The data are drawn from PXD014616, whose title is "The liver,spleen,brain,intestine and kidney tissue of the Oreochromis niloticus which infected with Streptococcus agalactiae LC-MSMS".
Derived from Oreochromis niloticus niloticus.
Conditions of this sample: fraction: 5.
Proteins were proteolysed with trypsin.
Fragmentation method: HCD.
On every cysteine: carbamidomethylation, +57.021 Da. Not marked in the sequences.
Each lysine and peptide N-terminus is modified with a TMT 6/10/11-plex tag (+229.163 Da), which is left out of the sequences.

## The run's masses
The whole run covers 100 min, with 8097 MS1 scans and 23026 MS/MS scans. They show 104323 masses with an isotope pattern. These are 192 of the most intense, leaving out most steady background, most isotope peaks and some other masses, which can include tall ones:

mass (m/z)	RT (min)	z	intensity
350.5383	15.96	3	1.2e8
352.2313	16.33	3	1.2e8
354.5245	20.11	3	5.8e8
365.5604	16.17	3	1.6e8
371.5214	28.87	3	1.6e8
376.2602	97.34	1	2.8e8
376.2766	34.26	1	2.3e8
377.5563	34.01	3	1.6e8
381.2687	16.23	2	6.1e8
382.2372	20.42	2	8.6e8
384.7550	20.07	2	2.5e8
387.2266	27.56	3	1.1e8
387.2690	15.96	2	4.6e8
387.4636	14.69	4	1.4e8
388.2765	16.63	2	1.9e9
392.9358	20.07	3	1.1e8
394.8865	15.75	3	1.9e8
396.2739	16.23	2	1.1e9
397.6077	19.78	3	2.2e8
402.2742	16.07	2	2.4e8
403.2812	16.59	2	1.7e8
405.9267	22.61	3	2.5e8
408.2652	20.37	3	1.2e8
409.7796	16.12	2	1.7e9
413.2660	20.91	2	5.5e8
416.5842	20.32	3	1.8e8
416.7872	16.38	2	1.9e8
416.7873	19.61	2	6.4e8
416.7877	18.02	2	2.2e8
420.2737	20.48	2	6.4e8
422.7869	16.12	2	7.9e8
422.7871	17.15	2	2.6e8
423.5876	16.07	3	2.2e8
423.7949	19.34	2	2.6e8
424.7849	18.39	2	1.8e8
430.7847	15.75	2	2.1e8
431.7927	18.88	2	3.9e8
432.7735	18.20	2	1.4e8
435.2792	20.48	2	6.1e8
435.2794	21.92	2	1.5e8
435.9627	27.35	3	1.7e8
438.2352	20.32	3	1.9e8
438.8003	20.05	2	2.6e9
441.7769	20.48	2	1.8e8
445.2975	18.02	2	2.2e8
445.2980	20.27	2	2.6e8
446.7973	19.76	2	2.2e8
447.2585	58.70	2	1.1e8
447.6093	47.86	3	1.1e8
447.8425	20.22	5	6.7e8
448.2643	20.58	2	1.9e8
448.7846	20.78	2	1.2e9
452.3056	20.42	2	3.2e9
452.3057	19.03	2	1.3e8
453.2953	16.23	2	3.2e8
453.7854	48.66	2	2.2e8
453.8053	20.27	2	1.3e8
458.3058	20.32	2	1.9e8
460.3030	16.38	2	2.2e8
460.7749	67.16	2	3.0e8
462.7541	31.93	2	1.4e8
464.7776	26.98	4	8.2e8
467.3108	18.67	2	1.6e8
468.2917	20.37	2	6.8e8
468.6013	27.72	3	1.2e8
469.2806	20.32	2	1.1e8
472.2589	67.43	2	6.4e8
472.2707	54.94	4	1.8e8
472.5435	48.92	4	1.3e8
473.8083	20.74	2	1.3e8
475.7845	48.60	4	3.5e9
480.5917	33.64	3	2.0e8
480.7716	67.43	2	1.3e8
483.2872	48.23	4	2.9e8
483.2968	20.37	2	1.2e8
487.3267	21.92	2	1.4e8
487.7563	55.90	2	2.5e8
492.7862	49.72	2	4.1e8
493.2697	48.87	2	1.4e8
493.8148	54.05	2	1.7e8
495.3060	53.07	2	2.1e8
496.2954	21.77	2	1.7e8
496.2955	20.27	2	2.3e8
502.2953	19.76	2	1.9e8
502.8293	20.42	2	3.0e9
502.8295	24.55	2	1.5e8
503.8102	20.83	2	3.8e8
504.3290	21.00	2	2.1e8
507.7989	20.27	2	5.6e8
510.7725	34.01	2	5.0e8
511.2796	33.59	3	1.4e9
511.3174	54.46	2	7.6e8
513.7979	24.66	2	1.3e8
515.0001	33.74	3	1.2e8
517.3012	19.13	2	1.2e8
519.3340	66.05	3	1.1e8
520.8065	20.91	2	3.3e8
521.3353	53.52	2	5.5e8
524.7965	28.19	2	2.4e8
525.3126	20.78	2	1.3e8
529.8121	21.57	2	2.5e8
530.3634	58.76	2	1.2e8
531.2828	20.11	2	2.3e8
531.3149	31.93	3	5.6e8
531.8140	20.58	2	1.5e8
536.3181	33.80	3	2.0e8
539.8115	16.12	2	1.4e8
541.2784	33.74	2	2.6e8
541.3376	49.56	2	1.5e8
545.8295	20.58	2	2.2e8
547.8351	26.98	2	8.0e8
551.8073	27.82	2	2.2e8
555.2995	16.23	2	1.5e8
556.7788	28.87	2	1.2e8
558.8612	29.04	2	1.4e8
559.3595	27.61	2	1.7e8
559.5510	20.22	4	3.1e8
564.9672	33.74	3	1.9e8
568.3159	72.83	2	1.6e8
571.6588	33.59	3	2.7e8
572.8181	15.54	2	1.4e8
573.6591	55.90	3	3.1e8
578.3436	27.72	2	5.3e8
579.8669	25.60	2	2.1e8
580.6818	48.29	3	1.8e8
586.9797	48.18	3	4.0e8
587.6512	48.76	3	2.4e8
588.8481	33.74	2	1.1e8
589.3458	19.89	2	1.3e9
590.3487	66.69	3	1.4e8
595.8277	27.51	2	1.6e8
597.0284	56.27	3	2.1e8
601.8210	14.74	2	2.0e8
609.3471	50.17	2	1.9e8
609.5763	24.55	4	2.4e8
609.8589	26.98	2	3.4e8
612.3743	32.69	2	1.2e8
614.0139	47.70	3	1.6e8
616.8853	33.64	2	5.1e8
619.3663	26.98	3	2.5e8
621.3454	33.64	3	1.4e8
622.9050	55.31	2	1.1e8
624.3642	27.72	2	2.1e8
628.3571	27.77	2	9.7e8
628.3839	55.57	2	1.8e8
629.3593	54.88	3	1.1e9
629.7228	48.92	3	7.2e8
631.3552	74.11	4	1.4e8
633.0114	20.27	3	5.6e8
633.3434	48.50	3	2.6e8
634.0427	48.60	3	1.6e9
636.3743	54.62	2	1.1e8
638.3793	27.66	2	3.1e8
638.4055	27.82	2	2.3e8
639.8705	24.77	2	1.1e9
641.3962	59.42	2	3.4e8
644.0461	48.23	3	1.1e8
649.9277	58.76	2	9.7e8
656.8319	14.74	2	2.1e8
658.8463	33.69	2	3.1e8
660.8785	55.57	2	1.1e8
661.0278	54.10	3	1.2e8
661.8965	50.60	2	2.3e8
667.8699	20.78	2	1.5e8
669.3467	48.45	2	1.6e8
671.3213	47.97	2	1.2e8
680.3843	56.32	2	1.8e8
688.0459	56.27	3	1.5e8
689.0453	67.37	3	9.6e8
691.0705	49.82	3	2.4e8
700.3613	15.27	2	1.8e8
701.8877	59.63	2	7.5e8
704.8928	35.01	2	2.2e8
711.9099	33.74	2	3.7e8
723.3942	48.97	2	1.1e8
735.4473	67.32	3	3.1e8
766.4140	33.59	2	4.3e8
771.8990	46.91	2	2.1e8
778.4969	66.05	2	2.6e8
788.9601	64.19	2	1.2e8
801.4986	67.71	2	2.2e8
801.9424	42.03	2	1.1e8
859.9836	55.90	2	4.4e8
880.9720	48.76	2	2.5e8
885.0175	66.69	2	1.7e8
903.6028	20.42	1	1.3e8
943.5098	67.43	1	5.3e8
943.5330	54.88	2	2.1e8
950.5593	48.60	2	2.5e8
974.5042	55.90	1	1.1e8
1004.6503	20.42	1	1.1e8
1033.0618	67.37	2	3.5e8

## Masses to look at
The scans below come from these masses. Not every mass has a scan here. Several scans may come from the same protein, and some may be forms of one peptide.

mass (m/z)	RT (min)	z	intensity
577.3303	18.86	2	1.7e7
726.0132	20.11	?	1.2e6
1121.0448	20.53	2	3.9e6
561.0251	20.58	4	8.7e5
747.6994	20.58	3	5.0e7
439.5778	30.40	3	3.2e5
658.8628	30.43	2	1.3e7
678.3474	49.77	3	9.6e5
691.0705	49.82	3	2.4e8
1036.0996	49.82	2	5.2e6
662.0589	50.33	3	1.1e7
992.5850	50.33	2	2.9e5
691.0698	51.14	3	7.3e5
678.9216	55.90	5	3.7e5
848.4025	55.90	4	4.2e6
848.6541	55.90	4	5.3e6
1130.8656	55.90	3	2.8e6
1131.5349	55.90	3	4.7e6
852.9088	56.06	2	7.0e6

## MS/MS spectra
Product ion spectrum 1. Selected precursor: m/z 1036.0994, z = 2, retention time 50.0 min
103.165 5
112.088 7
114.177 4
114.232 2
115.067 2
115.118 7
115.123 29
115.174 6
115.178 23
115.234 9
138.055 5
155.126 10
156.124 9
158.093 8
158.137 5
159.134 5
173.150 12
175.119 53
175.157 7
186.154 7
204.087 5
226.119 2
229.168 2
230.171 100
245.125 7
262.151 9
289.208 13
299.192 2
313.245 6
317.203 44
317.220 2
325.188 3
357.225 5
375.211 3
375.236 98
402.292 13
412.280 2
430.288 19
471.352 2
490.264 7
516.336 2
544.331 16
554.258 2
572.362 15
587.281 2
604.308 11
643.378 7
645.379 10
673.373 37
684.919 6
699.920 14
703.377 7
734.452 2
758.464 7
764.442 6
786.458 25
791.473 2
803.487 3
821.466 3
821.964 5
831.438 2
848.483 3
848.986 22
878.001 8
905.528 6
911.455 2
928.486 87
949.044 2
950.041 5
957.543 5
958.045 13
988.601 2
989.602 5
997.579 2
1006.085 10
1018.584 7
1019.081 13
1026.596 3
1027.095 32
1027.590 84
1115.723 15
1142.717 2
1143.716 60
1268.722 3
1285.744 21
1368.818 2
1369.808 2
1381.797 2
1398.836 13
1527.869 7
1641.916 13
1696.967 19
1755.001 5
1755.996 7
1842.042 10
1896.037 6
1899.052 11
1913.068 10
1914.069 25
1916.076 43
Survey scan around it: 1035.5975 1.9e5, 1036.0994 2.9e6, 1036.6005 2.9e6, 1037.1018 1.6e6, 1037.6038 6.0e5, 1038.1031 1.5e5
Likeliest peptide: SINELKPQVNDLSR (0.99)
From: Fibrinogen beta chain (fgb, I3K9D6)
Peaks accounted for: 112.09 -> R-NH3 immonium; 158.09 -> y1-NH3; 175.12 -> y1; 226.12 -> internal PQ; 230.17 -> whole tag; 245.13 -> y2-NH3; 262.15 -> y2; 289.21 -> a1; 317.20 -> b1; 325.19 -> internal PQV; 357.23 -> y3-H2O; 375.24 -> y3; 402.29 -> a2; 412.28 -> b2-H2O; 430.29 -> b2; 471.35 -> internal LK; 490.26 -> y4; 516.34 -> a3; 544.33 -> b3; 554.26 -> internal PQVND; 587.28 -> y5-NH3; 604.31 -> y5; 643.38 -> y9²⁺; 645.38 -> a4; 673.37 -> b4; 684.92 -> b8²⁺; 699.92 -> y10²⁺; 703.38 -> y6; 734.45 -> b9²⁺; 758.46 -> a5; 764.44 -> y11²⁺; 786.46 -> b5; 791.47 -> b10²⁺; 821.47 -> y12²⁺; 821.96 -> y12²⁺ iso1; 831.44 -> y7; 848.99 -> b11²⁺; 878.00 -> y13²⁺; 905.53 -> b12²⁺; 911.46 -> y8-NH3; 928.49 -> y8; 949.04 -> b13²⁺; 1027.10 -> precursor-H2O²⁺; 1027.59 -> precursor-NH3²⁺; 1115.72 -> a6; 1143.72 -> b6; 1268.72 -> y9-NH3; 1285.74 -> y9; 1368.82 -> b8; 1381.80 -> y10-NH3; 1398.84 -> y10; 1527.87 -> y11; 1641.92 -> y12; 1696.97 -> b11; 1755.00 -> y13; 1756.00 -> y13 iso1

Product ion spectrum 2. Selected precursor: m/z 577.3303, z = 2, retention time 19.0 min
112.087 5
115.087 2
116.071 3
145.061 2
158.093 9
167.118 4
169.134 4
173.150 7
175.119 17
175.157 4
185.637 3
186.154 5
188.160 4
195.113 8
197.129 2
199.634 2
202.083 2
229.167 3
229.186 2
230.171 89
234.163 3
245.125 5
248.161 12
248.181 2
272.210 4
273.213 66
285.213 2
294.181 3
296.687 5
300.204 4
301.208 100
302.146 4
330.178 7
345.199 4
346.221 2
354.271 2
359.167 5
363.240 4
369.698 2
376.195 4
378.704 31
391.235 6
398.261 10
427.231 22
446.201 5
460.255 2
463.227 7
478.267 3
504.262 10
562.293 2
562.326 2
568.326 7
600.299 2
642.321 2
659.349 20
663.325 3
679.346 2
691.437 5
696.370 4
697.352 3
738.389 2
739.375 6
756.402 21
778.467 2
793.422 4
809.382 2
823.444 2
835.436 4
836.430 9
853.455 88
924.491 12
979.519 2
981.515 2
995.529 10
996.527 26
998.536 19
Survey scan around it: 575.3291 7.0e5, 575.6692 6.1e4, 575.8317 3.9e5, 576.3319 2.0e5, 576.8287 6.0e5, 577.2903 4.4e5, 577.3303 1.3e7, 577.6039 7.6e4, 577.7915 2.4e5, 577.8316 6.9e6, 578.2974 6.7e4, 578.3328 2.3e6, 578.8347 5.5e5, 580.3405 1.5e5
Likeliest peptide: APPPVSGGSR (0.99)
From: Fibrinogen beta chain (fgb, I3K9D6)
Peaks accounted for: 112.09 -> R-NH3 immonium; 145.06 -> internal SG; 158.09 -> y1-NH3; 167.12 -> internal PP-CO; 169.13 -> internal PV-CO; 175.12 -> y1; 195.11 -> internal PP; 197.13 -> internal PV; 202.08 -> internal SGG; 230.17 -> whole tag; 245.13 -> y2-NH3; 273.21 -> a1; 294.18 -> internal PPV; 301.21 -> b1; 302.15 -> y3-NH3; 330.18 -> y7²⁺; 359.17 -> y4-NH3; 369.70 -> y8-H2O²⁺; 376.20 -> y4; 378.70 -> y8²⁺; 391.24 -> internal PPPV; 398.26 -> b2; 427.23 -> y9²⁺; 446.20 -> y5-NH3; 463.23 -> y5; 478.27 -> internal PPPVS; 562.29 -> y6; 568.33 -> precursor-H2O²⁺; 642.32 -> y7-NH3; 659.35 -> y7; 691.44 -> b5; 738.39 -> y8-H2O; 739.38 -> y8-NH3; 756.40 -> y8; 778.47 -> b6; 835.44 -> y9-H2O; 836.43 -> y9-NH3; 853.46 -> y9

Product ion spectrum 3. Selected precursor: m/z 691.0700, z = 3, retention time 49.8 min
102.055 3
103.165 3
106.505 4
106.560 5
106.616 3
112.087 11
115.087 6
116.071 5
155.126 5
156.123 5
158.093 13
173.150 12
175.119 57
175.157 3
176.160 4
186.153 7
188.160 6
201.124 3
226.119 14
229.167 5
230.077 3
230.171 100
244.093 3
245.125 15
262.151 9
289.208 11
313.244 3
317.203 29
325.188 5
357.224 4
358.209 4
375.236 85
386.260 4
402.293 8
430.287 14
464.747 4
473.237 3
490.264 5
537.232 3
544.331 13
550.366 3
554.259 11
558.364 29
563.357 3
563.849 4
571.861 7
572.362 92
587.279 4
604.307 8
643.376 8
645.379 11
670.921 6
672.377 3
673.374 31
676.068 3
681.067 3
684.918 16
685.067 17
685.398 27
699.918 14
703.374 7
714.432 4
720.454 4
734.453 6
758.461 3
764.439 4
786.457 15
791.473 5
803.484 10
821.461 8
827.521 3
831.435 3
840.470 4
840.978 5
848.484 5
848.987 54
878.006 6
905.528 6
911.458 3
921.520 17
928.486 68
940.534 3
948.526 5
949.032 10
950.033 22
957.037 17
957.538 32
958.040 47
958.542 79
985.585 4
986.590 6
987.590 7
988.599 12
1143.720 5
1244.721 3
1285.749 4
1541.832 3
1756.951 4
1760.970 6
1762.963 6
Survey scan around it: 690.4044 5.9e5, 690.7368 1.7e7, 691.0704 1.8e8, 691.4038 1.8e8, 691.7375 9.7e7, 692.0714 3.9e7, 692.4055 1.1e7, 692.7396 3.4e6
Same neutral mass as scan 1, in a different charge state and at about the same time. Recurring here: scan 1's y7, y8, y9, y9²⁺, y10²⁺, y11²⁺, y12²⁺ and y13²⁺.
Likeliest peptide: SINELKPQVNDLSR (0.99)
From: Fibrinogen beta chain (fgb, I3K9D6)
Peaks accounted for: 102.06 -> E immonium; 112.09 -> R-NH3 immonium; 158.09 -> y1-NH3; 175.12 -> y1; 201.12 -> internal LS; 226.12 -> internal PQ; 230.08 -> internal ND; 230.17 -> whole tag; 244.09 -> internal NE; 245.13 -> y2-NH3; 262.15 -> y2; 289.21 -> a1; 317.20 -> b1; 325.19 -> internal PQV; 357.22 -> y3-H2O; 358.21 -> y3-NH3; 375.24 -> y3; 402.29 -> a2; 430.29 -> b2; 464.75 -> y8²⁺; 473.24 -> y4-NH3; 490.26 -> y4; 544.33 -> b3; 554.26 -> internal PQVND; 563.36 -> b6-H2O²⁺; 563.85 -> b6-NH3²⁺; 572.36 -> b6²⁺; 587.28 -> y5-NH3; 604.31 -> y5; 643.38 -> y9²⁺; 645.38 -> a4; 673.37 -> b4; 684.92 -> b8²⁺; 685.07 -> precursor-H2O³⁺; 685.40 -> precursor-NH3³⁺; 699.92 -> y10²⁺; 703.37 -> y6; 714.43 -> internal NELK; 734.45 -> b9²⁺; 758.46 -> a5; 764.44 -> y11²⁺; 786.46 -> b5; 791.47 -> b10²⁺; 821.46 -> y12²⁺; 831.44 -> y7; 840.47 -> b11-NH3²⁺; 840.98 -> b11-NH3²⁺ iso1; 848.99 -> b11²⁺; 878.01 -> y13²⁺; 905.53 -> b12²⁺; 911.46 -> y8-NH3; 928.49 -> y8; 940.53 -> b13-NH3²⁺; 1143.72 -> b6; 1285.75 -> y9

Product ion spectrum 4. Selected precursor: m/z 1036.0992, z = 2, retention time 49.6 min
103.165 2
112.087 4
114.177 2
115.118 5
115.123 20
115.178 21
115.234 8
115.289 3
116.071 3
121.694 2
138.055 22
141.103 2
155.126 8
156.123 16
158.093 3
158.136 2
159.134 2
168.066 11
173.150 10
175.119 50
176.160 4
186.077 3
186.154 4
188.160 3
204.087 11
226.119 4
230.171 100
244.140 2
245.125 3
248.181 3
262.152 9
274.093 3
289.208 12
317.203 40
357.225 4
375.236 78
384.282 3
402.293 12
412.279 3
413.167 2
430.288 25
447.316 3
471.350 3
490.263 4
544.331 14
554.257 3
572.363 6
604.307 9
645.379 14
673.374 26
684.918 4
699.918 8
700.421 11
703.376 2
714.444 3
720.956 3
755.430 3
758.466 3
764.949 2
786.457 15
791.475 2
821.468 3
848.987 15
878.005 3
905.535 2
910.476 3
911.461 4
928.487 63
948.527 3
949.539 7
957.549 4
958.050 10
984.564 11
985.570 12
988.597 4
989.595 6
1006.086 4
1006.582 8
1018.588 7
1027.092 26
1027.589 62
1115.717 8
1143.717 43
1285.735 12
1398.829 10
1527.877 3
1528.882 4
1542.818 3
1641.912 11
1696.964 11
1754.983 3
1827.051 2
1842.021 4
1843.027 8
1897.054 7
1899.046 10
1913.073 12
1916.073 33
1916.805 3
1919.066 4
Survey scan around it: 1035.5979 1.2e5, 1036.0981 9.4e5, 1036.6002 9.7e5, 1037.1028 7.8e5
Same precursor as scan 1 and at about the same time. The peaks in common include scan 1's y8, y9, y10, y10²⁺, y11, y12, y12²⁺ and y13²⁺.
Likeliest peptide: SINELKPQVNDLSR (0.99)
From: Fibrinogen beta chain (fgb, I3K9D6)
Peaks accounted for: 112.09 -> R-NH3 immonium; 158.09 -> y1-NH3; 175.12 -> y1; 226.12 -> internal PQ; 230.17 -> whole tag; 244.14 -> y2-H2O; 245.13 -> y2-NH3; 262.15 -> y2; 289.21 -> a1; 317.20 -> b1; 357.23 -> y3-H2O; 375.24 -> y3; 402.29 -> a2; 412.28 -> b2-H2O; 430.29 -> b2; 471.35 -> internal LK; 490.26 -> y4; 544.33 -> b3; 554.26 -> internal PQVND; 604.31 -> y5; 645.38 -> a4; 673.37 -> b4; 684.92 -> b8²⁺; 699.92 -> y10²⁺; 700.42 -> y10²⁺ iso1; 703.38 -> y6; 755.43 -> y11-H2O²⁺; 758.47 -> a5; 786.46 -> b5; 791.48 -> b10²⁺; 821.47 -> y12²⁺; 848.99 -> b11²⁺; 878.01 -> y13²⁺; 905.54 -> b12²⁺; 910.48 -> y8-H2O; 911.46 -> y8-NH3; 928.49 -> y8; 1027.09 -> precursor-H2O²⁺; 1027.59 -> precursor-NH3²⁺; 1115.72 -> a6; 1143.72 -> b6; 1285.74 -> y9; 1398.83 -> y10; 1527.88 -> y11; 1528.88 -> y11 iso1; 1641.91 -> y12; 1696.96 -> b11

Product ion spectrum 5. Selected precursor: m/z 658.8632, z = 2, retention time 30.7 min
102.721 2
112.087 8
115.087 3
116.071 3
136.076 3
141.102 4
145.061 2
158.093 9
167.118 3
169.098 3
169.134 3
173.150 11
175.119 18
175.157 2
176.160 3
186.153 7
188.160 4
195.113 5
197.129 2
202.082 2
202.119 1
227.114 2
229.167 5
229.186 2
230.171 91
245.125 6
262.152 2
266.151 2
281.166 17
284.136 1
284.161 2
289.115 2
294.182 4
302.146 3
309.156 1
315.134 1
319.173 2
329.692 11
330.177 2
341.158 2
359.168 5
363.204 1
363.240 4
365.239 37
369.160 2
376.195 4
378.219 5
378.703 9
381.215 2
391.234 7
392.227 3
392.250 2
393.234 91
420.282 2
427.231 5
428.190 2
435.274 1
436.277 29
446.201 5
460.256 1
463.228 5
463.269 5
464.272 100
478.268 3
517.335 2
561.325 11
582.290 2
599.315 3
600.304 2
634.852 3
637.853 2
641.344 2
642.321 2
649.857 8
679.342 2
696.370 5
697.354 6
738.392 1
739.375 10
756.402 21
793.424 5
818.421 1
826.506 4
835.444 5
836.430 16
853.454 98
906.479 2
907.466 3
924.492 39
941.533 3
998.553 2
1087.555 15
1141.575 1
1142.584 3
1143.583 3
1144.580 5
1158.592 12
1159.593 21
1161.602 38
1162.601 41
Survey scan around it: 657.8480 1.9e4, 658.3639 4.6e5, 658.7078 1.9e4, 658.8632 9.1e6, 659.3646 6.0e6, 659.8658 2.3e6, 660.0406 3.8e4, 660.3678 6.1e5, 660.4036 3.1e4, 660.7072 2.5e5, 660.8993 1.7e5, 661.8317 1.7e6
Relative to scan 2, this peptide measures about 163.07 Da heavier. The peaks in common include scan 2's y1, y4, y5, y7²⁺, y8, y8²⁺, y9 and y9²⁺. Shifted by that mass: scan 2's b1 to 464.27 (b2 here), b2 to 561.33 (b3 here), b6 to 941.53 (b7 here).
Likeliest peptide: YAPPPVSGGSR (0.99)
From: Fibrinogen beta chain (fgb, I3K9D6)
Peaks accounted for: 112.09 -> R-NH3 immonium; 136.08 -> Y immonium; 141.10 -> internal AP-CO; 145.06 -> internal SG; 158.09 -> y1-NH3; 167.12 -> internal PP-CO; 169.10 -> internal AP; 169.13 -> internal PV-CO; 175.12 -> y1; 195.11 -> internal PP; 197.13 -> internal PV; 202.08 -> internal SGG; 230.17 -> whole tag; 245.13 -> y2-NH3; 262.15 -> y2; 266.15 -> internal APP; 284.16 -> internal PVS; 289.12 -> internal SGGS; 294.18 -> internal PPV; 302.15 -> y3-NH3; 319.17 -> y3; 330.18 -> y7²⁺; 359.17 -> y4-NH3; 363.20 -> internal APPP; 365.24 -> a1; 376.20 -> y4; 378.70 -> y8²⁺; 381.22 -> internal PPVS; 391.23 -> internal PPPV; 393.23 -> b1; 427.23 -> y9²⁺; 436.28 -> a2; 446.20 -> y5-NH3; 463.23 -> y5; 464.27 -> b2; 478.27 -> internal PPPVS; 561.33 -> b3; 641.34 -> y7-H2O; 642.32 -> y7-NH3; 649.86 -> precursor-H2O²⁺; 738.39 -> y8-H2O; 739.38 -> y8-NH3; 756.40 -> y8; 835.44 -> y9-H2O; 836.43 -> y9-NH3; 853.45 -> y9; 906.48 -> y10-H2O; 907.47 -> y10-NH3; 924.49 -> y10; 941.53 -> b7; 998.55 -> b8

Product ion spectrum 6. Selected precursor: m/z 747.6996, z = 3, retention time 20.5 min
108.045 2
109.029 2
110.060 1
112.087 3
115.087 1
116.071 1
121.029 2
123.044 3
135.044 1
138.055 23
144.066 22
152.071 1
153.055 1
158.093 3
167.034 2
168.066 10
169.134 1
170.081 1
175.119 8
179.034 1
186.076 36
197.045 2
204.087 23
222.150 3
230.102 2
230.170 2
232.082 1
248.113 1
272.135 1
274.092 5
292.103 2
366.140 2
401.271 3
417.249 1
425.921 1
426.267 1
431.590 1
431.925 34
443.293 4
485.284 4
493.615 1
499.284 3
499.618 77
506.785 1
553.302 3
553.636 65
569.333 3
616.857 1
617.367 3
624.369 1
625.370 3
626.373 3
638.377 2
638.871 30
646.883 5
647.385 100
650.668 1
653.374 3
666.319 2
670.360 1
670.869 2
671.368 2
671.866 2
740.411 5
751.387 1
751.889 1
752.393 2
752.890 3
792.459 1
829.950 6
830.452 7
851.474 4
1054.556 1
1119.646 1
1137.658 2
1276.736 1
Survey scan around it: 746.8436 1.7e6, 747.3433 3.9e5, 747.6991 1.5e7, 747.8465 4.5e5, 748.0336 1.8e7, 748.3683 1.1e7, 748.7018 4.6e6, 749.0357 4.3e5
Likeliest peptide: GRPT[Glycan:O-HexNAc1Hex1NeuAc2]PAPVGGR (0.90)
From: Fibrinogen beta chain (fgb, I3K9D6)
Peaks accounted for: 112.09 -> R-NH3 immonium; 138.06 -> ox HexNAc fragment; 144.07 -> ox HexNAc fragment; 158.09 -> y1-NH3; 168.07 -> ox HexNAc-2H2O; 175.12 -> y1; 186.08 -> ox HexNAc-H2O; 204.09 -> ox HexNAc; 222.15 -> b2²⁺; 230.17 -> whole tag; 272.14 -> y3-NH3; 274.09 -> ox NeuAc-H2O; 292.10 -> ox NeuAc; 366.14 -> ox HexHexNAc; 426.27 -> b2-NH3; 431.93 -> Y0³⁺; 443.29 -> b2; 485.28 -> y5; 499.62 -> Y1³⁺; 624.37 -> b4-NH3; 647.39 -> Y0²⁺; 653.37 -> y7; 792.46 -> b6-NH3; 851.47 -> y9; 1119.65 -> b10

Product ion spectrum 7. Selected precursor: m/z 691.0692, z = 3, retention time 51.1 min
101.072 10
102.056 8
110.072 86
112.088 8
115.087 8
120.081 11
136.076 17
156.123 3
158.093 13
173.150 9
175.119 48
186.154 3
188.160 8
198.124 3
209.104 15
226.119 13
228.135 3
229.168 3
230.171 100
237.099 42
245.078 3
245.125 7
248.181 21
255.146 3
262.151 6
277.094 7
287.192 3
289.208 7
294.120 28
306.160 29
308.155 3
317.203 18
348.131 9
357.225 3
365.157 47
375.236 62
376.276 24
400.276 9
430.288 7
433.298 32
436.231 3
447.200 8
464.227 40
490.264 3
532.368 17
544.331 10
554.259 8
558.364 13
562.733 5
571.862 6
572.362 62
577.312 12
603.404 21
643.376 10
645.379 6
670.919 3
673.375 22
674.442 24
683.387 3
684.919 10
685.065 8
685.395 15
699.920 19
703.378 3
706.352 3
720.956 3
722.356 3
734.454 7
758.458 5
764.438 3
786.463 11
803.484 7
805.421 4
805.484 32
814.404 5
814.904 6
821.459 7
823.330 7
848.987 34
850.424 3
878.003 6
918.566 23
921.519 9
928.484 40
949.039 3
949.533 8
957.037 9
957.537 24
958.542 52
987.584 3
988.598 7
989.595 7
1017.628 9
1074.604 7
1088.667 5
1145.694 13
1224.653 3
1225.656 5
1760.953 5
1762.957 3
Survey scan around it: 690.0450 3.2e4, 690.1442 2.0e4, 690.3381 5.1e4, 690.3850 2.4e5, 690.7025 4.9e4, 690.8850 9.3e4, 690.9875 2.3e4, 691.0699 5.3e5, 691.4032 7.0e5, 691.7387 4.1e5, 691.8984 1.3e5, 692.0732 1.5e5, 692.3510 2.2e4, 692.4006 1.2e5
The same neutral mass as scan 1, at another charge. The peaks in common include that scan's y4, y6, y8, y9²⁺, y10²⁺, y11²⁺, y12²⁺ and y13²⁺.
Likeliest peptide: SINELKPQVNDLSR (0.99)
From: Fibrinogen beta chain (fgb, I3K9D6)
Peaks accounted for: 101.07 -> Q immonium; 102.06 -> E immonium; 112.09 -> R-NH3 immonium; 158.09 -> y1-NH3; 175.12 -> y1; 230.17 -> whole tag; 245.13 -> y2-NH3; 262.15 -> y2; 289.21 -> a1; 317.20 -> b1; 357.23 -> y3-H2O; 375.24 -> y3; 430.29 -> b2; 490.26 -> y4; 544.33 -> b3; 554.26 -> internal PQVND; 572.36 -> b6²⁺; 643.38 -> y9²⁺; 645.38 -> a4; 673.38 -> b4; 684.92 -> b8²⁺; 685.07 -> precursor-H2O³⁺; 685.40 -> precursor-NH3³⁺; 699.92 -> y10²⁺; 703.38 -> y6; 734.45 -> b9²⁺; 758.46 -> a5; 764.44 -> y11²⁺; 786.46 -> b5; 814.40 -> y7-NH3; 821.46 -> y12²⁺; 848.99 -> b11²⁺; 878.00 -> y13²⁺; 928.48 -> y8; 949.04 -> b13²⁺

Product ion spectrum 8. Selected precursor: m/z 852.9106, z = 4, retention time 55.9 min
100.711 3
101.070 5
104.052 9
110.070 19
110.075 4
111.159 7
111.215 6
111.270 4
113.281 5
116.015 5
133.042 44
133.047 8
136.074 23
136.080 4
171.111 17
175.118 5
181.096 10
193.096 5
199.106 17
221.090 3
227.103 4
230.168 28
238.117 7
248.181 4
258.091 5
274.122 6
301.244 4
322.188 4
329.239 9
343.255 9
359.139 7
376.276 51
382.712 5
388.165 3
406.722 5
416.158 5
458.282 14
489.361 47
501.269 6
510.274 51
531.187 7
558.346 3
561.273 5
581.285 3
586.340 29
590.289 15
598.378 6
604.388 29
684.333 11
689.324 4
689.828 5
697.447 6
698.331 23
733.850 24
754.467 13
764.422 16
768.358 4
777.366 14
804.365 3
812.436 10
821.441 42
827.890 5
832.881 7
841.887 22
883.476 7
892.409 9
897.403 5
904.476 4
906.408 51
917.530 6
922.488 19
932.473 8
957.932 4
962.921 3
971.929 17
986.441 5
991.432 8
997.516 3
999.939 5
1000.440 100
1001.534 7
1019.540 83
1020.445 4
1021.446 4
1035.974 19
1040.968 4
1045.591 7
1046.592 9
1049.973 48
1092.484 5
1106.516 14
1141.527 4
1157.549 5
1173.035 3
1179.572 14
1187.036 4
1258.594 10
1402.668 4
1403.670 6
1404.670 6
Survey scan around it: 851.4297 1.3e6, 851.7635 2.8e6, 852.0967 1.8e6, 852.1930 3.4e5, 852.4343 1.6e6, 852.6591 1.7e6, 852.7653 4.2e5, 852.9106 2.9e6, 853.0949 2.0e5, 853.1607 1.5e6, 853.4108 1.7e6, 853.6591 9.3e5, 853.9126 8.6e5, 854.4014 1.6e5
Likeliest peptide: VEQPEAGGCTHASEEM[Oxidation]GVLCPTGCDLK via the M+2 peak (0.90)
From: Fibrinogen beta chain (fgb, I3K9D6)
Peaks accounted for: 101.07 -> Q immonium; 104.05 -> M immonium; 110.07 -> H immonium; 133.04 -> C(cam) immonium; 171.11 -> internal PT-CO; 181.10 -> internal PT-H2O; 199.11 -> internal PT; 227.10 -> internal PE; 230.17 -> whole tag; 258.09 -> internal CP; 274.12 -> internal LC; 301.24 -> a1; 329.24 -> b1; 359.14 -> internal CPT; 376.28 -> y1; 382.71 -> y4²⁺; 416.16 -> internal CPTG; 458.28 -> b2; 489.36 -> y2; 501.27 -> y7-H2O²⁺; 510.27 -> y7²⁺; 531.19 -> internal PTGCD; 558.35 -> a3; 581.29 -> y8-H2O²⁺; 586.34 -> b3; 590.29 -> y8²⁺; 604.39 -> y3; 689.32 -> b11-H2O²⁺; 689.83 -> b11-H2O²⁺ iso1; 698.33 -> b11²⁺; 733.85 -> b12²⁺; 764.42 -> y4; 768.36 -> b13-H2O²⁺; 777.37 -> b13²⁺; 812.44 -> b5; 821.44 -> y5; 832.88 -> b14-H2O²⁺; 841.89 -> b14²⁺; 883.48 -> b6; 897.40 -> b15-H2O²⁺; 904.48 -> y6-H2O; 906.41 -> b15²⁺; 922.49 -> y6; 997.52 -> b8; 1001.53 -> y7-H2O; 1019.54 -> y7; 1157.55 -> b9; 1179.57 -> y8; 1258.59 -> b10

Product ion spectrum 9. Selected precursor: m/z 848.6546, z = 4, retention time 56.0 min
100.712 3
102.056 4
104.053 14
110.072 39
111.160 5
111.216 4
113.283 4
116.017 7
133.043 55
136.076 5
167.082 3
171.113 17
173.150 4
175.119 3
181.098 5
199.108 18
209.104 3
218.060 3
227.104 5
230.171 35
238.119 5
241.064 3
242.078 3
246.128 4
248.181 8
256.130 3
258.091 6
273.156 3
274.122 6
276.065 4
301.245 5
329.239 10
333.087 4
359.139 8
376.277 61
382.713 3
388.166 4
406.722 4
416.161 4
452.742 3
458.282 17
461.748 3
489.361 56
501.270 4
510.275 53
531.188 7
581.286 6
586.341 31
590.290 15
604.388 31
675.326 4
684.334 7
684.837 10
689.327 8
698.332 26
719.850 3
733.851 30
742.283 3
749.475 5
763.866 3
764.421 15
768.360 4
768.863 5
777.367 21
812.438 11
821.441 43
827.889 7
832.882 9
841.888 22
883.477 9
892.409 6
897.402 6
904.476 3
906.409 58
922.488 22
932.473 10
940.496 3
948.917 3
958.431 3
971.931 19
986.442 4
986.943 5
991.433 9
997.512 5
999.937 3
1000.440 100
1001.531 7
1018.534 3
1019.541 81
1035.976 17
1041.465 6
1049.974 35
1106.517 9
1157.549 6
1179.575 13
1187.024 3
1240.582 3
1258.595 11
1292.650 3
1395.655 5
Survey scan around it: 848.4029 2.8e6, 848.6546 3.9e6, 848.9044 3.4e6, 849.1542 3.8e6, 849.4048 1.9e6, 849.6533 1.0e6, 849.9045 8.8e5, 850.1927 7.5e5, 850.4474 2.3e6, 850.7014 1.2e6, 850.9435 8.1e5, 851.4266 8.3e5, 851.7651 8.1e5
Likeliest peptide: VEQPEAGGCTHASEEMGVLCPTGCDLK via the M+1 peak (0.99)
From: Fibrinogen beta chain (fgb, I3K9D6)
Peaks accounted for: 102.06 -> E immonium; 104.05 -> M immonium; 110.07 -> H immonium; 133.04 -> C(cam) immonium; 171.11 -> internal PT-CO; 181.10 -> internal PT-H2O; 199.11 -> internal PT; 209.10 -> internal HA; 218.06 -> internal GC; 227.10 -> internal PE; 230.17 -> whole tag; 238.12 -> internal PTG-H2O; 246.13 -> internal LC-CO; 256.13 -> internal PTG; 258.09 -> internal CP; 274.12 -> internal LC; 276.07 -> internal CD; 301.25 -> a1; 329.24 -> b1; 333.09 -> internal GCD; 359.14 -> internal CPT; 376.28 -> y1; 382.71 -> y4²⁺; 416.16 -> internal CPTG; 452.74 -> y6-H2O²⁺; 458.28 -> b2; 461.75 -> y6²⁺; 489.36 -> y2; 501.27 -> y7-H2O²⁺; 510.28 -> y7²⁺; 531.19 -> internal PTGCD; 581.29 -> y8-H2O²⁺; 586.34 -> b3; 590.29 -> y8²⁺; 604.39 -> y3; 689.33 -> b11-H2O²⁺; 698.33 -> b11²⁺; 733.85 -> b12²⁺; 764.42 -> y4; 768.36 -> b13-H2O²⁺; 768.86 -> b13-H2O²⁺ iso1; 777.37 -> b13²⁺; 812.44 -> b5; 821.44 -> y5; 832.88 -> b14-H2O²⁺; 841.89 -> b14²⁺; 883.48 -> b6; 897.40 -> b15-H2O²⁺; 904.48 -> y6-H2O; 906.41 -> b15²⁺; 922.49 -> y6; 940.50 -> b7; 971.93 -> b16²⁺; 991.43 -> b17-H2O²⁺; 997.51 -> b8; 1000.44 -> b17²⁺; 1001.53 -> y7-H2O; 1019.54 -> y7; 1041.47 -> b18-NH3²⁺; 1049.97 -> b18²⁺; 1106.52 -> b19²⁺; 1157.55 -> b9; 1179.58 -> y8; 1240.58 -> b10-H2O; 1258.60 -> b10; 1292.65 -> y9; 1395.66 -> b11

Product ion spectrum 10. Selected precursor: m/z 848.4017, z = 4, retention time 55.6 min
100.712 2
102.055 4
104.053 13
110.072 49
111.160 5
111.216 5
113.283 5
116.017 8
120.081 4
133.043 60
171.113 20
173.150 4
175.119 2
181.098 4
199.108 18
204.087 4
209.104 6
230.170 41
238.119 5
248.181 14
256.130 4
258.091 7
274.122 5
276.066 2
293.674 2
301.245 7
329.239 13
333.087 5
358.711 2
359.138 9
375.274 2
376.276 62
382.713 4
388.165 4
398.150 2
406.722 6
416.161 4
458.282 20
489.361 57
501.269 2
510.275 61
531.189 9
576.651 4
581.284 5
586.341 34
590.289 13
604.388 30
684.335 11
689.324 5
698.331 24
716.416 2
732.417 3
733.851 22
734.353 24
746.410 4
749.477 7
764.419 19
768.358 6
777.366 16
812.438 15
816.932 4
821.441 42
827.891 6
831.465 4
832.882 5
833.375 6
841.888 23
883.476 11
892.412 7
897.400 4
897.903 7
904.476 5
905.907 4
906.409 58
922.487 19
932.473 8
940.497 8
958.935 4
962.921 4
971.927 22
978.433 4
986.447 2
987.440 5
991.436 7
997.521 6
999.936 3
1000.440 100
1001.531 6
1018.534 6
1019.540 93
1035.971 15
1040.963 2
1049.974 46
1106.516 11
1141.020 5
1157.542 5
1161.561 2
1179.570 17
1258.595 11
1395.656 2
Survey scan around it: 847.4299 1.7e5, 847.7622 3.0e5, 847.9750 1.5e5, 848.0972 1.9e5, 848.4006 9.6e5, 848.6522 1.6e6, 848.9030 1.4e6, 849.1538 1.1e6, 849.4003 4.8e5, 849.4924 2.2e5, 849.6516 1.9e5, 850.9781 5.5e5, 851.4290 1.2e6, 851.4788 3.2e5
Likeliest peptide: VEQPEAGGCTHASEEMGVLCPTGCDLK (0.99)
From: Fibrinogen beta chain (fgb, I3K9D6)
Peaks accounted for: 102.06 -> E immonium; 104.05 -> M immonium; 110.07 -> H immonium; 133.04 -> C(cam) immonium; 171.11 -> internal PT-CO; 181.10 -> internal PT-H2O; 199.11 -> internal PT; 209.10 -> internal HA; 230.17 -> whole tag; 238.12 -> internal PTG-H2O; 256.13 -> internal PTG; 258.09 -> internal CP; 274.12 -> internal LC; 276.07 -> internal CD; 301.25 -> a1; 329.24 -> b1; 333.09 -> internal GCD; 359.14 -> internal CPT; 376.28 -> y1; 382.71 -> y4²⁺; 416.16 -> internal CPTG; 458.28 -> b2; 489.36 -> y2; 501.27 -> y7-H2O²⁺; 510.28 -> y7²⁺; 531.19 -> internal PTGCD; 581.28 -> y8-H2O²⁺; 586.34 -> b3; 590.29 -> y8²⁺; 604.39 -> y3; 689.32 -> b11-H2O²⁺; 698.33 -> b11²⁺; 733.85 -> b12²⁺; 734.35 -> b12²⁺ iso1; 746.41 -> y4-H2O; 764.42 -> y4; 768.36 -> b13-H2O²⁺; 777.37 -> b13²⁺; 812.44 -> b5; 821.44 -> y5; 832.88 -> b14-H2O²⁺; 833.38 -> b14-NH3²⁺; 841.89 -> b14²⁺; 883.48 -> b6; 897.40 -> b15-H2O²⁺; 897.90 -> b15-NH3²⁺; 904.48 -> y6-H2O; 906.41 -> b15²⁺; 922.49 -> y6; 940.50 -> b7; 962.92 -> b16-H2O²⁺; 971.93 -> b16²⁺; 991.44 -> b17-H2O²⁺; 997.52 -> b8; 1000.44 -> b17²⁺; 1001.53 -> y7-H2O; 1019.54 -> y7; 1040.96 -> b18-H2O²⁺; 1049.97 -> b18²⁺; 1106.52 -> b19²⁺; 1157.54 -> b9; 1161.56 -> y8-H2O; 1179.57 -> y8; 1258.60 -> b10; 1395.66 -> b11

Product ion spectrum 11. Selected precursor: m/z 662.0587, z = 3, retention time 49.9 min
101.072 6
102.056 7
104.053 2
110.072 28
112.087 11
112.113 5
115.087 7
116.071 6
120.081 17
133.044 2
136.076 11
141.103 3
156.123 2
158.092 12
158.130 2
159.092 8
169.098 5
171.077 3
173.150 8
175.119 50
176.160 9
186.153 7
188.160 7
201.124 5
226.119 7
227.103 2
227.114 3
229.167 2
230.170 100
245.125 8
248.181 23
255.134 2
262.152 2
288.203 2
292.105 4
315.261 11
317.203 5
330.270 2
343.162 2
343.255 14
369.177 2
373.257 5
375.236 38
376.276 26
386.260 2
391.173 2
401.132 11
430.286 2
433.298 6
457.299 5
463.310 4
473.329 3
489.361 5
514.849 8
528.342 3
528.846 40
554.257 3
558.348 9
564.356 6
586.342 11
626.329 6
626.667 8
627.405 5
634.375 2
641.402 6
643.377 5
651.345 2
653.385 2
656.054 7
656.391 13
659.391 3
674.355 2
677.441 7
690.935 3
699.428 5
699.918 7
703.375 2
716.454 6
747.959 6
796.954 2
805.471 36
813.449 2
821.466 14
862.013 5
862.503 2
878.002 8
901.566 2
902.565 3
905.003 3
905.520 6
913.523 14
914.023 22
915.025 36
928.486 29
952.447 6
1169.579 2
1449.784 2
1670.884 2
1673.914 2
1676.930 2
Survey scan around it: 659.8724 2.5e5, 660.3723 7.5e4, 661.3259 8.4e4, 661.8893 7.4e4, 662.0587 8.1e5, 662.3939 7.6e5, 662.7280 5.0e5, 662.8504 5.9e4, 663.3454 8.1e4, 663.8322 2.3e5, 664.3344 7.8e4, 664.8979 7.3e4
Compared with scan 4, the neutral mass is about 87.03 Da lighter. Recurring here: that scan's y1, y2, y3, y6, y8, y10²⁺ and y12²⁺. Moved by the same mass, divided by the ion's charge: scan 4's b2 to 343.26 (b1 here), b3 to 457.30 (b2 here), b4 to 586.34 (b3 here), b5 to 699.43 (b4 here), b8²⁺ to 641.40 (b7²⁺ here).
Likeliest peptide: INELKPQVNDLSR (0.99)
From: Fibrinogen beta chain (fgb, I3K9D6)
Peaks accounted for: 101.07 -> Q immonium; 102.06 -> E immonium; 112.09 -> R-NH3 immonium; 158.09 -> y1-NH3; 175.12 -> y1; 230.17 -> whole tag; 245.13 -> y2-NH3; 262.15 -> y2; 315.26 -> a1; 343.16 -> internal NDL; 343.26 -> b1; 375.24 -> y3; 457.30 -> b2; 528.85 -> b5²⁺; 554.26 -> internal PQVND; 558.35 -> a3; 586.34 -> b3; 634.38 -> y9-H2O²⁺; 641.40 -> b7²⁺; 643.38 -> y9²⁺; 656.05 -> precursor-H2O³⁺; 656.39 -> precursor-NH3³⁺; 690.94 -> b8²⁺; 699.43 -> b4; 699.92 -> y10²⁺; 703.38 -> y6; 747.96 -> b9²⁺; 796.95 -> b10-NH3²⁺; 805.47 -> b10²⁺; 821.47 -> y12²⁺; 862.01 -> b11²⁺; 928.49 -> y8

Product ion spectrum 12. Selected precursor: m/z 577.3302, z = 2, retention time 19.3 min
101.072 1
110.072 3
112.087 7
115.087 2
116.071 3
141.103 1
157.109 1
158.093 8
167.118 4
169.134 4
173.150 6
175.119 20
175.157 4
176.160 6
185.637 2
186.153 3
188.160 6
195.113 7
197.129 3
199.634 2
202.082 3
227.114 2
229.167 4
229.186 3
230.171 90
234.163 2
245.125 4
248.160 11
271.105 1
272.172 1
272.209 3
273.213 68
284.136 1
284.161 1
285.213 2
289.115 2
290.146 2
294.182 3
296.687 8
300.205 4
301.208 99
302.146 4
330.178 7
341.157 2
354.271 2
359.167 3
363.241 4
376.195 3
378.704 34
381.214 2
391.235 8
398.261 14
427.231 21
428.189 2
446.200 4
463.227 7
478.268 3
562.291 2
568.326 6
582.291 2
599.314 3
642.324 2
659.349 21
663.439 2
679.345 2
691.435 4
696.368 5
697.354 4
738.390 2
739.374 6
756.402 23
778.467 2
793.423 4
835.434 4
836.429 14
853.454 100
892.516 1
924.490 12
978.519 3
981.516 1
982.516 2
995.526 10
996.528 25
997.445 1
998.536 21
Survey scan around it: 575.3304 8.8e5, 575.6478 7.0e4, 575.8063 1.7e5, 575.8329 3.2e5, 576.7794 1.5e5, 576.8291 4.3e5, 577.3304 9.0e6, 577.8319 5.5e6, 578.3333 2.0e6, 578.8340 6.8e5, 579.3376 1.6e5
The same precursor as scan 2 and at about the same time. Recurring here: scan 2's y5, y6, y7, y7²⁺, y8, y8²⁺, y9 and y9²⁺.
Likeliest peptide: APPPVSGGSR (0.99)
From: Fibrinogen beta chain (fgb, I3K9D6)
Peaks accounted for: 112.09 -> R-NH3 immonium; 157.11 -> y1-H2O; 158.09 -> y1-NH3; 167.12 -> internal PP-CO; 169.13 -> internal PV-CO; 175.12 -> y1; 195.11 -> internal PP; 197.13 -> internal PV; 202.08 -> internal SGG; 230.17 -> whole tag; 245.13 -> y2-NH3; 273.21 -> a1; 284.16 -> internal PVS; 289.12 -> internal SGGS; 294.18 -> internal PPV; 301.21 -> b1; 302.15 -> y3-NH3; 330.18 -> y7²⁺; 359.17 -> y4-NH3; 376.20 -> y4; 378.70 -> y8²⁺; 381.21 -> internal PPVS; 391.24 -> internal PPPV; 398.26 -> b2; 427.23 -> y9²⁺; 446.20 -> y5-NH3; 463.23 -> y5; 478.27 -> internal PPPVS; 562.29 -> y6; 568.33 -> precursor-H2O²⁺; 642.32 -> y7-NH3; 659.35 -> y7; 663.44 -> a5; 691.44 -> b5; 738.39 -> y8-H2O; 739.37 -> y8-NH3; 756.40 -> y8; 778.47 -> b6; 836.43 -> y9-NH3; 853.45 -> y9; 892.52 -> b8

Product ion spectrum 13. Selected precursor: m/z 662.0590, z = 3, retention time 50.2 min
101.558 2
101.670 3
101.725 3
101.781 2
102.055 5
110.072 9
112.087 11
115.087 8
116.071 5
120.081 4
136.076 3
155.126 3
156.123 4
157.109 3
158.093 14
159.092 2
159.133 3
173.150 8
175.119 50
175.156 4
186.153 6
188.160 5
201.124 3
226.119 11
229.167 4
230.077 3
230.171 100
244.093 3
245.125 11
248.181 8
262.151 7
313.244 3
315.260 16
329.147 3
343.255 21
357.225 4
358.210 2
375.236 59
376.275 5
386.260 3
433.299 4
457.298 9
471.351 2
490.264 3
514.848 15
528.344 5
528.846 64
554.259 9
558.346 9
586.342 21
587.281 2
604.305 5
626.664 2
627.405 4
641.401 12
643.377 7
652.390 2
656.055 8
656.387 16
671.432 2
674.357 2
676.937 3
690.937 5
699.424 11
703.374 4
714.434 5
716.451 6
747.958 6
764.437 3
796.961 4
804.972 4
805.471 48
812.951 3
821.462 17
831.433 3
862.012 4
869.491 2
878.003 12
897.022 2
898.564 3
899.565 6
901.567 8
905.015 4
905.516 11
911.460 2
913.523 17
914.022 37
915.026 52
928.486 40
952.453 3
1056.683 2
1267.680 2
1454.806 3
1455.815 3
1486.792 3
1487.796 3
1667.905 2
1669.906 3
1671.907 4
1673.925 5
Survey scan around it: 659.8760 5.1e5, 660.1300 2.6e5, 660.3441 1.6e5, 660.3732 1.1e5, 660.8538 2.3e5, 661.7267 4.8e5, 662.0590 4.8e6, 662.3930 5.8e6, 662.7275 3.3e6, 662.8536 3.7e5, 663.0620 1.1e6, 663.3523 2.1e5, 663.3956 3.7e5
Same precursor as scan 11 and at about the same time. Recurring here: scan 11's b11²⁺, y1, y2, y3, y6, y8, y9²⁺ and y12²⁺.
Likeliest peptide: INELKPQVNDLSR (0.99)
From: Fibrinogen beta chain (fgb, I3K9D6)
Peaks accounted for: 102.06 -> E immonium; 112.09 -> R-NH3 immonium; 157.11 -> y1-H2O; 158.09 -> y1-NH3; 175.12 -> y1; 201.12 -> internal LS; 226.12 -> internal PQ; 230.08 -> internal ND; 230.17 -> whole tag; 244.09 -> internal NE; 245.13 -> y2-NH3; 262.15 -> y2; 315.26 -> a1; 329.15 -> internal VND; 343.26 -> b1; 357.23 -> y3-H2O; 358.21 -> y3-NH3; 375.24 -> y3; 457.30 -> b2; 471.35 -> internal LK; 490.26 -> y4; 528.85 -> b5²⁺; 554.26 -> internal PQVND; 558.35 -> a3; 586.34 -> b3; 587.28 -> y5-NH3; 604.31 -> y5; 641.40 -> b7²⁺; 643.38 -> y9²⁺; 656.06 -> precursor-H2O³⁺; 656.39 -> precursor-NH3³⁺; 671.43 -> a4; 690.94 -> b8²⁺; 699.42 -> b4; 703.37 -> y6; 714.43 -> internal NELK; 747.96 -> b9²⁺; 764.44 -> y11²⁺; 796.96 -> b10-NH3²⁺; 805.47 -> b10²⁺; 812.95 -> y12-NH3²⁺; 821.46 -> y12²⁺; 831.43 -> y7; 862.01 -> b11²⁺; 897.02 -> b12-NH3²⁺; 911.46 -> y8-NH3; 928.49 -> y8; 1056.68 -> b5

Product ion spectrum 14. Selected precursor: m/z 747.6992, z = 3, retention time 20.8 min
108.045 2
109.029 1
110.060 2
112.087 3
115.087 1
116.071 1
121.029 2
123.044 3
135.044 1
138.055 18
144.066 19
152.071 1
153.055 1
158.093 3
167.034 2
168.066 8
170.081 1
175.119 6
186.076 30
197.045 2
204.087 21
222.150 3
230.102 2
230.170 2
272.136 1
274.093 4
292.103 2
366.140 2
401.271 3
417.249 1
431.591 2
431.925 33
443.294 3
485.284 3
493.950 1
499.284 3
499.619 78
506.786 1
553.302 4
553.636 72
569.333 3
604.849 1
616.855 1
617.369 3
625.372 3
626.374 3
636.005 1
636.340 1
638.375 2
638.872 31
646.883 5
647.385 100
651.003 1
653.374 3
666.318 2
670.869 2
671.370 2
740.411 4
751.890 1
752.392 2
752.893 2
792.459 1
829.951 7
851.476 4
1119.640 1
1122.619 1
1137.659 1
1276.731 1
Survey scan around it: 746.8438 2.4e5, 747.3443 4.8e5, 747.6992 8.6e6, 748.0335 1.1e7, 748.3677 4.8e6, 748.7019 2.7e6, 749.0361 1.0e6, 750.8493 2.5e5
Likeliest peptide: GRPT[Glycan:O-HexNAc1Hex1NeuAc2]PAPVGGR (0.90)
From: Fibrinogen beta chain (fgb, I3K9D6)
Peaks accounted for: 112.09 -> R-NH3 immonium; 138.06 -> ox HexNAc fragment; 144.07 -> ox HexNAc fragment; 158.09 -> y1-NH3; 168.07 -> ox HexNAc-2H2O; 175.12 -> y1; 186.08 -> ox HexNAc-H2O; 204.09 -> ox HexNAc; 222.15 -> b2²⁺; 230.17 -> whole tag; 272.14 -> y3-NH3; 274.09 -> ox NeuAc-H2O; 292.10 -> ox NeuAc; 366.14 -> ox HexHexNAc; 431.93 -> Y0³⁺; 443.29 -> b2; 485.28 -> y5; 499.62 -> Y1³⁺; 647.39 -> Y0²⁺; 653.37 -> y7; 792.46 -> b6-NH3; 851.48 -> y9; 1119.64 -> b10

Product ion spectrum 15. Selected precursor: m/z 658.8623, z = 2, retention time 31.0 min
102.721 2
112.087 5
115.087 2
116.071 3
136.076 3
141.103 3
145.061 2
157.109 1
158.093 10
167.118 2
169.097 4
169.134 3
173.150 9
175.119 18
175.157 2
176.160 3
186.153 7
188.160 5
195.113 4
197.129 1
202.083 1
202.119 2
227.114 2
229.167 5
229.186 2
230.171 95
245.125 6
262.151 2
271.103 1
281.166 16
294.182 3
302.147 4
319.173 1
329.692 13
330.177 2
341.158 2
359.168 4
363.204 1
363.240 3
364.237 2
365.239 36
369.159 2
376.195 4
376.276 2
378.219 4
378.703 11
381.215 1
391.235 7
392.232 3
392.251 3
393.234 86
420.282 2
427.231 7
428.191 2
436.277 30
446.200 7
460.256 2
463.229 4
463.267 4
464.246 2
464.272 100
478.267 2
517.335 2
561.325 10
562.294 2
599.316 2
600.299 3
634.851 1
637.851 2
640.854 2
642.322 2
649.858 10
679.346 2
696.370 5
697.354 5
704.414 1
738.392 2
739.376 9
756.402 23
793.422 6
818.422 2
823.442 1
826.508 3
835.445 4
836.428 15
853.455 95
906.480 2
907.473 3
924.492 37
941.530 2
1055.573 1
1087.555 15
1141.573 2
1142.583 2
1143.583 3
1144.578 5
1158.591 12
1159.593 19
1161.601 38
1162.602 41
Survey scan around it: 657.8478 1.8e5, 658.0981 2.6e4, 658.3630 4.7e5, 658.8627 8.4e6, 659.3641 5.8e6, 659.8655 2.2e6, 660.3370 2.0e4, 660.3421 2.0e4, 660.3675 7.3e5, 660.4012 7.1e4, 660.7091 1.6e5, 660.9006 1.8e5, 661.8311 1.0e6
The same precursor as scan 5 and at about the same time. The peaks in common include scan 5's y4, y5, y7²⁺, y8, y8²⁺, y9, y9²⁺ and y10.
Likeliest peptide: YAPPPVSGGSR (0.99)
From: Fibrinogen beta chain (fgb, I3K9D6)
Peaks accounted for: 112.09 -> R-NH3 immonium; 136.08 -> Y immonium; 141.10 -> internal AP-CO; 145.06 -> internal SG; 157.11 -> y1-H2O; 158.09 -> y1-NH3; 167.12 -> internal PP-CO; 169.10 -> internal AP; 169.13 -> internal PV-CO; 175.12 -> y1; 195.11 -> internal PP; 197.13 -> internal PV; 202.08 -> internal SGG; 230.17 -> whole tag; 245.13 -> y2-NH3; 262.15 -> y2; 294.18 -> internal PPV; 302.15 -> y3-NH3; 319.17 -> y3; 330.18 -> y7²⁺; 359.17 -> y4-NH3; 363.20 -> internal APPP; 365.24 -> a1; 376.20 -> y4; 378.70 -> y8²⁺; 381.22 -> internal PPVS; 391.24 -> internal PPPV; 393.23 -> b1; 427.23 -> y9²⁺; 436.28 -> a2; 446.20 -> y5-NH3; 463.23 -> y5; 464.27 -> b2; 478.27 -> internal PPPVS; 561.33 -> b3; 562.29 -> y6; 642.32 -> y7-NH3; 649.86 -> precursor-H2O²⁺; 738.39 -> y8-H2O; 739.38 -> y8-NH3; 756.40 -> y8; 835.45 -> y9-H2O; 836.43 -> y9-NH3; 853.46 -> y9; 906.48 -> y10-H2O; 907.47 -> y10-NH3; 924.49 -> y10; 941.53 -> b7; 1055.57 -> b9

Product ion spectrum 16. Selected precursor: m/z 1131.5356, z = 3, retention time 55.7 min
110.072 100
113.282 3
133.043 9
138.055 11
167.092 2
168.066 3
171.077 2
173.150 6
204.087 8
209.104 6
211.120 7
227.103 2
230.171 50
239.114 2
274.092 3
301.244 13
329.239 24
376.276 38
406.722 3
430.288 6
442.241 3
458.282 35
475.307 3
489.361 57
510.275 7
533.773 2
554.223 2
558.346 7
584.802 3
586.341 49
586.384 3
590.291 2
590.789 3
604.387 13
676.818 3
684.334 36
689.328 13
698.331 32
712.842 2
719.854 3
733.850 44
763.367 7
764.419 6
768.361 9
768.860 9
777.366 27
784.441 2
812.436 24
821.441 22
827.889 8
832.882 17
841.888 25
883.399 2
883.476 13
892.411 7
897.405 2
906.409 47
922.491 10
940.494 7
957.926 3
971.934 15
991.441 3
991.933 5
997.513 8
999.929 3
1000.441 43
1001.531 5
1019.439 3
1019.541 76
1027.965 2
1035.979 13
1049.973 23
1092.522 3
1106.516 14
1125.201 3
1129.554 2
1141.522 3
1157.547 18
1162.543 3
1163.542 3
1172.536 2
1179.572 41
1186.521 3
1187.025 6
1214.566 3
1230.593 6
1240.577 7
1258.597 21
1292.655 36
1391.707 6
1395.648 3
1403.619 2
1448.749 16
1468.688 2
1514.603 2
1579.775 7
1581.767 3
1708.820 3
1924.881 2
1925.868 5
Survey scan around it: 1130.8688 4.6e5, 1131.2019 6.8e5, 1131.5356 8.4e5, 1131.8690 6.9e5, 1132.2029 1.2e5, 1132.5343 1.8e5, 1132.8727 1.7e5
Likeliest peptide: VEQPEAGGCTHASEEMGVLCPTGCDLK via the M+2 peak (0.99)
From: Fibrinogen beta chain (fgb, I3K9D6)
Peaks accounted for: 110.07 -> H immonium; 133.04 -> C(cam) immonium; 209.10 -> internal HA; 211.12 -> internal TH-CO; 227.10 -> internal PE; 230.17 -> whole tag; 239.11 -> internal TH; 301.24 -> a1; 329.24 -> b1; 376.28 -> y1; 430.29 -> a2; 458.28 -> b2; 489.36 -> y2; 510.28 -> y7²⁺; 558.35 -> a3; 586.34 -> b3; 590.29 -> y8²⁺; 590.79 -> y8²⁺ iso1; 604.39 -> y3; 689.33 -> b11-H2O²⁺; 698.33 -> b11²⁺; 733.85 -> b12²⁺; 764.42 -> y4; 768.36 -> b13-H2O²⁺; 768.86 -> b13-H2O²⁺ iso1; 777.37 -> b13²⁺; 784.44 -> a5; 812.44 -> b5; 821.44 -> y5; 832.88 -> b14-H2O²⁺; 841.89 -> b14²⁺; 883.48 -> b6; 897.41 -> b15-H2O²⁺; 906.41 -> b15²⁺; 922.49 -> y6; 940.49 -> b7; 971.93 -> b16²⁺; 991.44 -> b17-H2O²⁺; 991.93 -> b17-NH3²⁺; 997.51 -> b8; 1000.44 -> b17²⁺; 1001.53 -> y7-H2O; 1019.54 -> y7; 1049.97 -> b18²⁺; 1106.52 -> b19²⁺; 1125.20 -> precursor-NH3³⁺; 1129.55 -> a9; 1157.55 -> b9; 1162.54 -> y8-NH3; 1163.54 -> y8-NH3 iso1; 1179.57 -> y8; 1186.52 -> b20²⁺; 1187.03 -> b20²⁺ iso1; 1230.59 -> a10; 1240.58 -> b10-H2O; 1258.60 -> b10; 1292.66 -> y9; 1395.65 -> b11; 1448.75 -> y11; 1579.78 -> y12; 1708.82 -> y13

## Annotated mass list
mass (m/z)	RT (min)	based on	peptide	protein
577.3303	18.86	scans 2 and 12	APPPVSGGSR	fgb
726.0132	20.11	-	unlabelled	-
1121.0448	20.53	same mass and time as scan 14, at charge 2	GRPT[Glycan:O-HexNAc1Hex1NeuAc2]PAPVGGR	fgb
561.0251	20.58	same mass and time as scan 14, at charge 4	GRPT[Glycan:O-HexNAc1Hex1NeuAc2]PAPVGGR	fgb
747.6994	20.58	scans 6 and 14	GRPT[Glycan:O-HexNAc1Hex1NeuAc2]PAPVGGR	fgb
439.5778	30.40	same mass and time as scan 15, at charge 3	YAPPPVSGGSR	fgb
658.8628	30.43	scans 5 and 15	YAPPPVSGGSR	fgb
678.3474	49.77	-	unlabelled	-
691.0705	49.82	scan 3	SINELKPQVNDLSR	fgb
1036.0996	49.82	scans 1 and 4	SINELKPQVNDLSR	fgb
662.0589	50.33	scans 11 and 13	INELKPQVNDLSR	fgb
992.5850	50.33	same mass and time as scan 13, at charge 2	INELKPQVNDLSR	fgb
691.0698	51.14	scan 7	SINELKPQVNDLSR	fgb
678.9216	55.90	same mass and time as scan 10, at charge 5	VEQPEAGGCTHASEEMGVLCPTGCDLK	fgb
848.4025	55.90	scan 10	VEQPEAGGCTHASEEMGVLCPTGCDLK	fgb
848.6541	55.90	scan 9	VEQPEAGGCTHASEEMGVLCPTGCDLK via the M+1 peak	fgb
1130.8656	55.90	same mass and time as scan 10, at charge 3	VEQPEAGGCTHASEEMGVLCPTGCDLK	fgb
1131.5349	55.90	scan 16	VEQPEAGGCTHASEEMGVLCPTGCDLK via the M+2 peak	fgb
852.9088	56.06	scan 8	VEQPEAGGCTHASEEM[Oxidation]GVLCPTGCDLK via the M+2 peak	fgb

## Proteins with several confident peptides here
- Scans 1, 2, 3, 4, 5, 6, 7, 8, 9, 10, 11, 12, 13, 14, 15 and 16: 6 peptides of Fibrinogen beta chain (fgb, I3K9D6). These scans cover residues 80-90, 93-103, 109-135 and 148-161 of its 512 residues.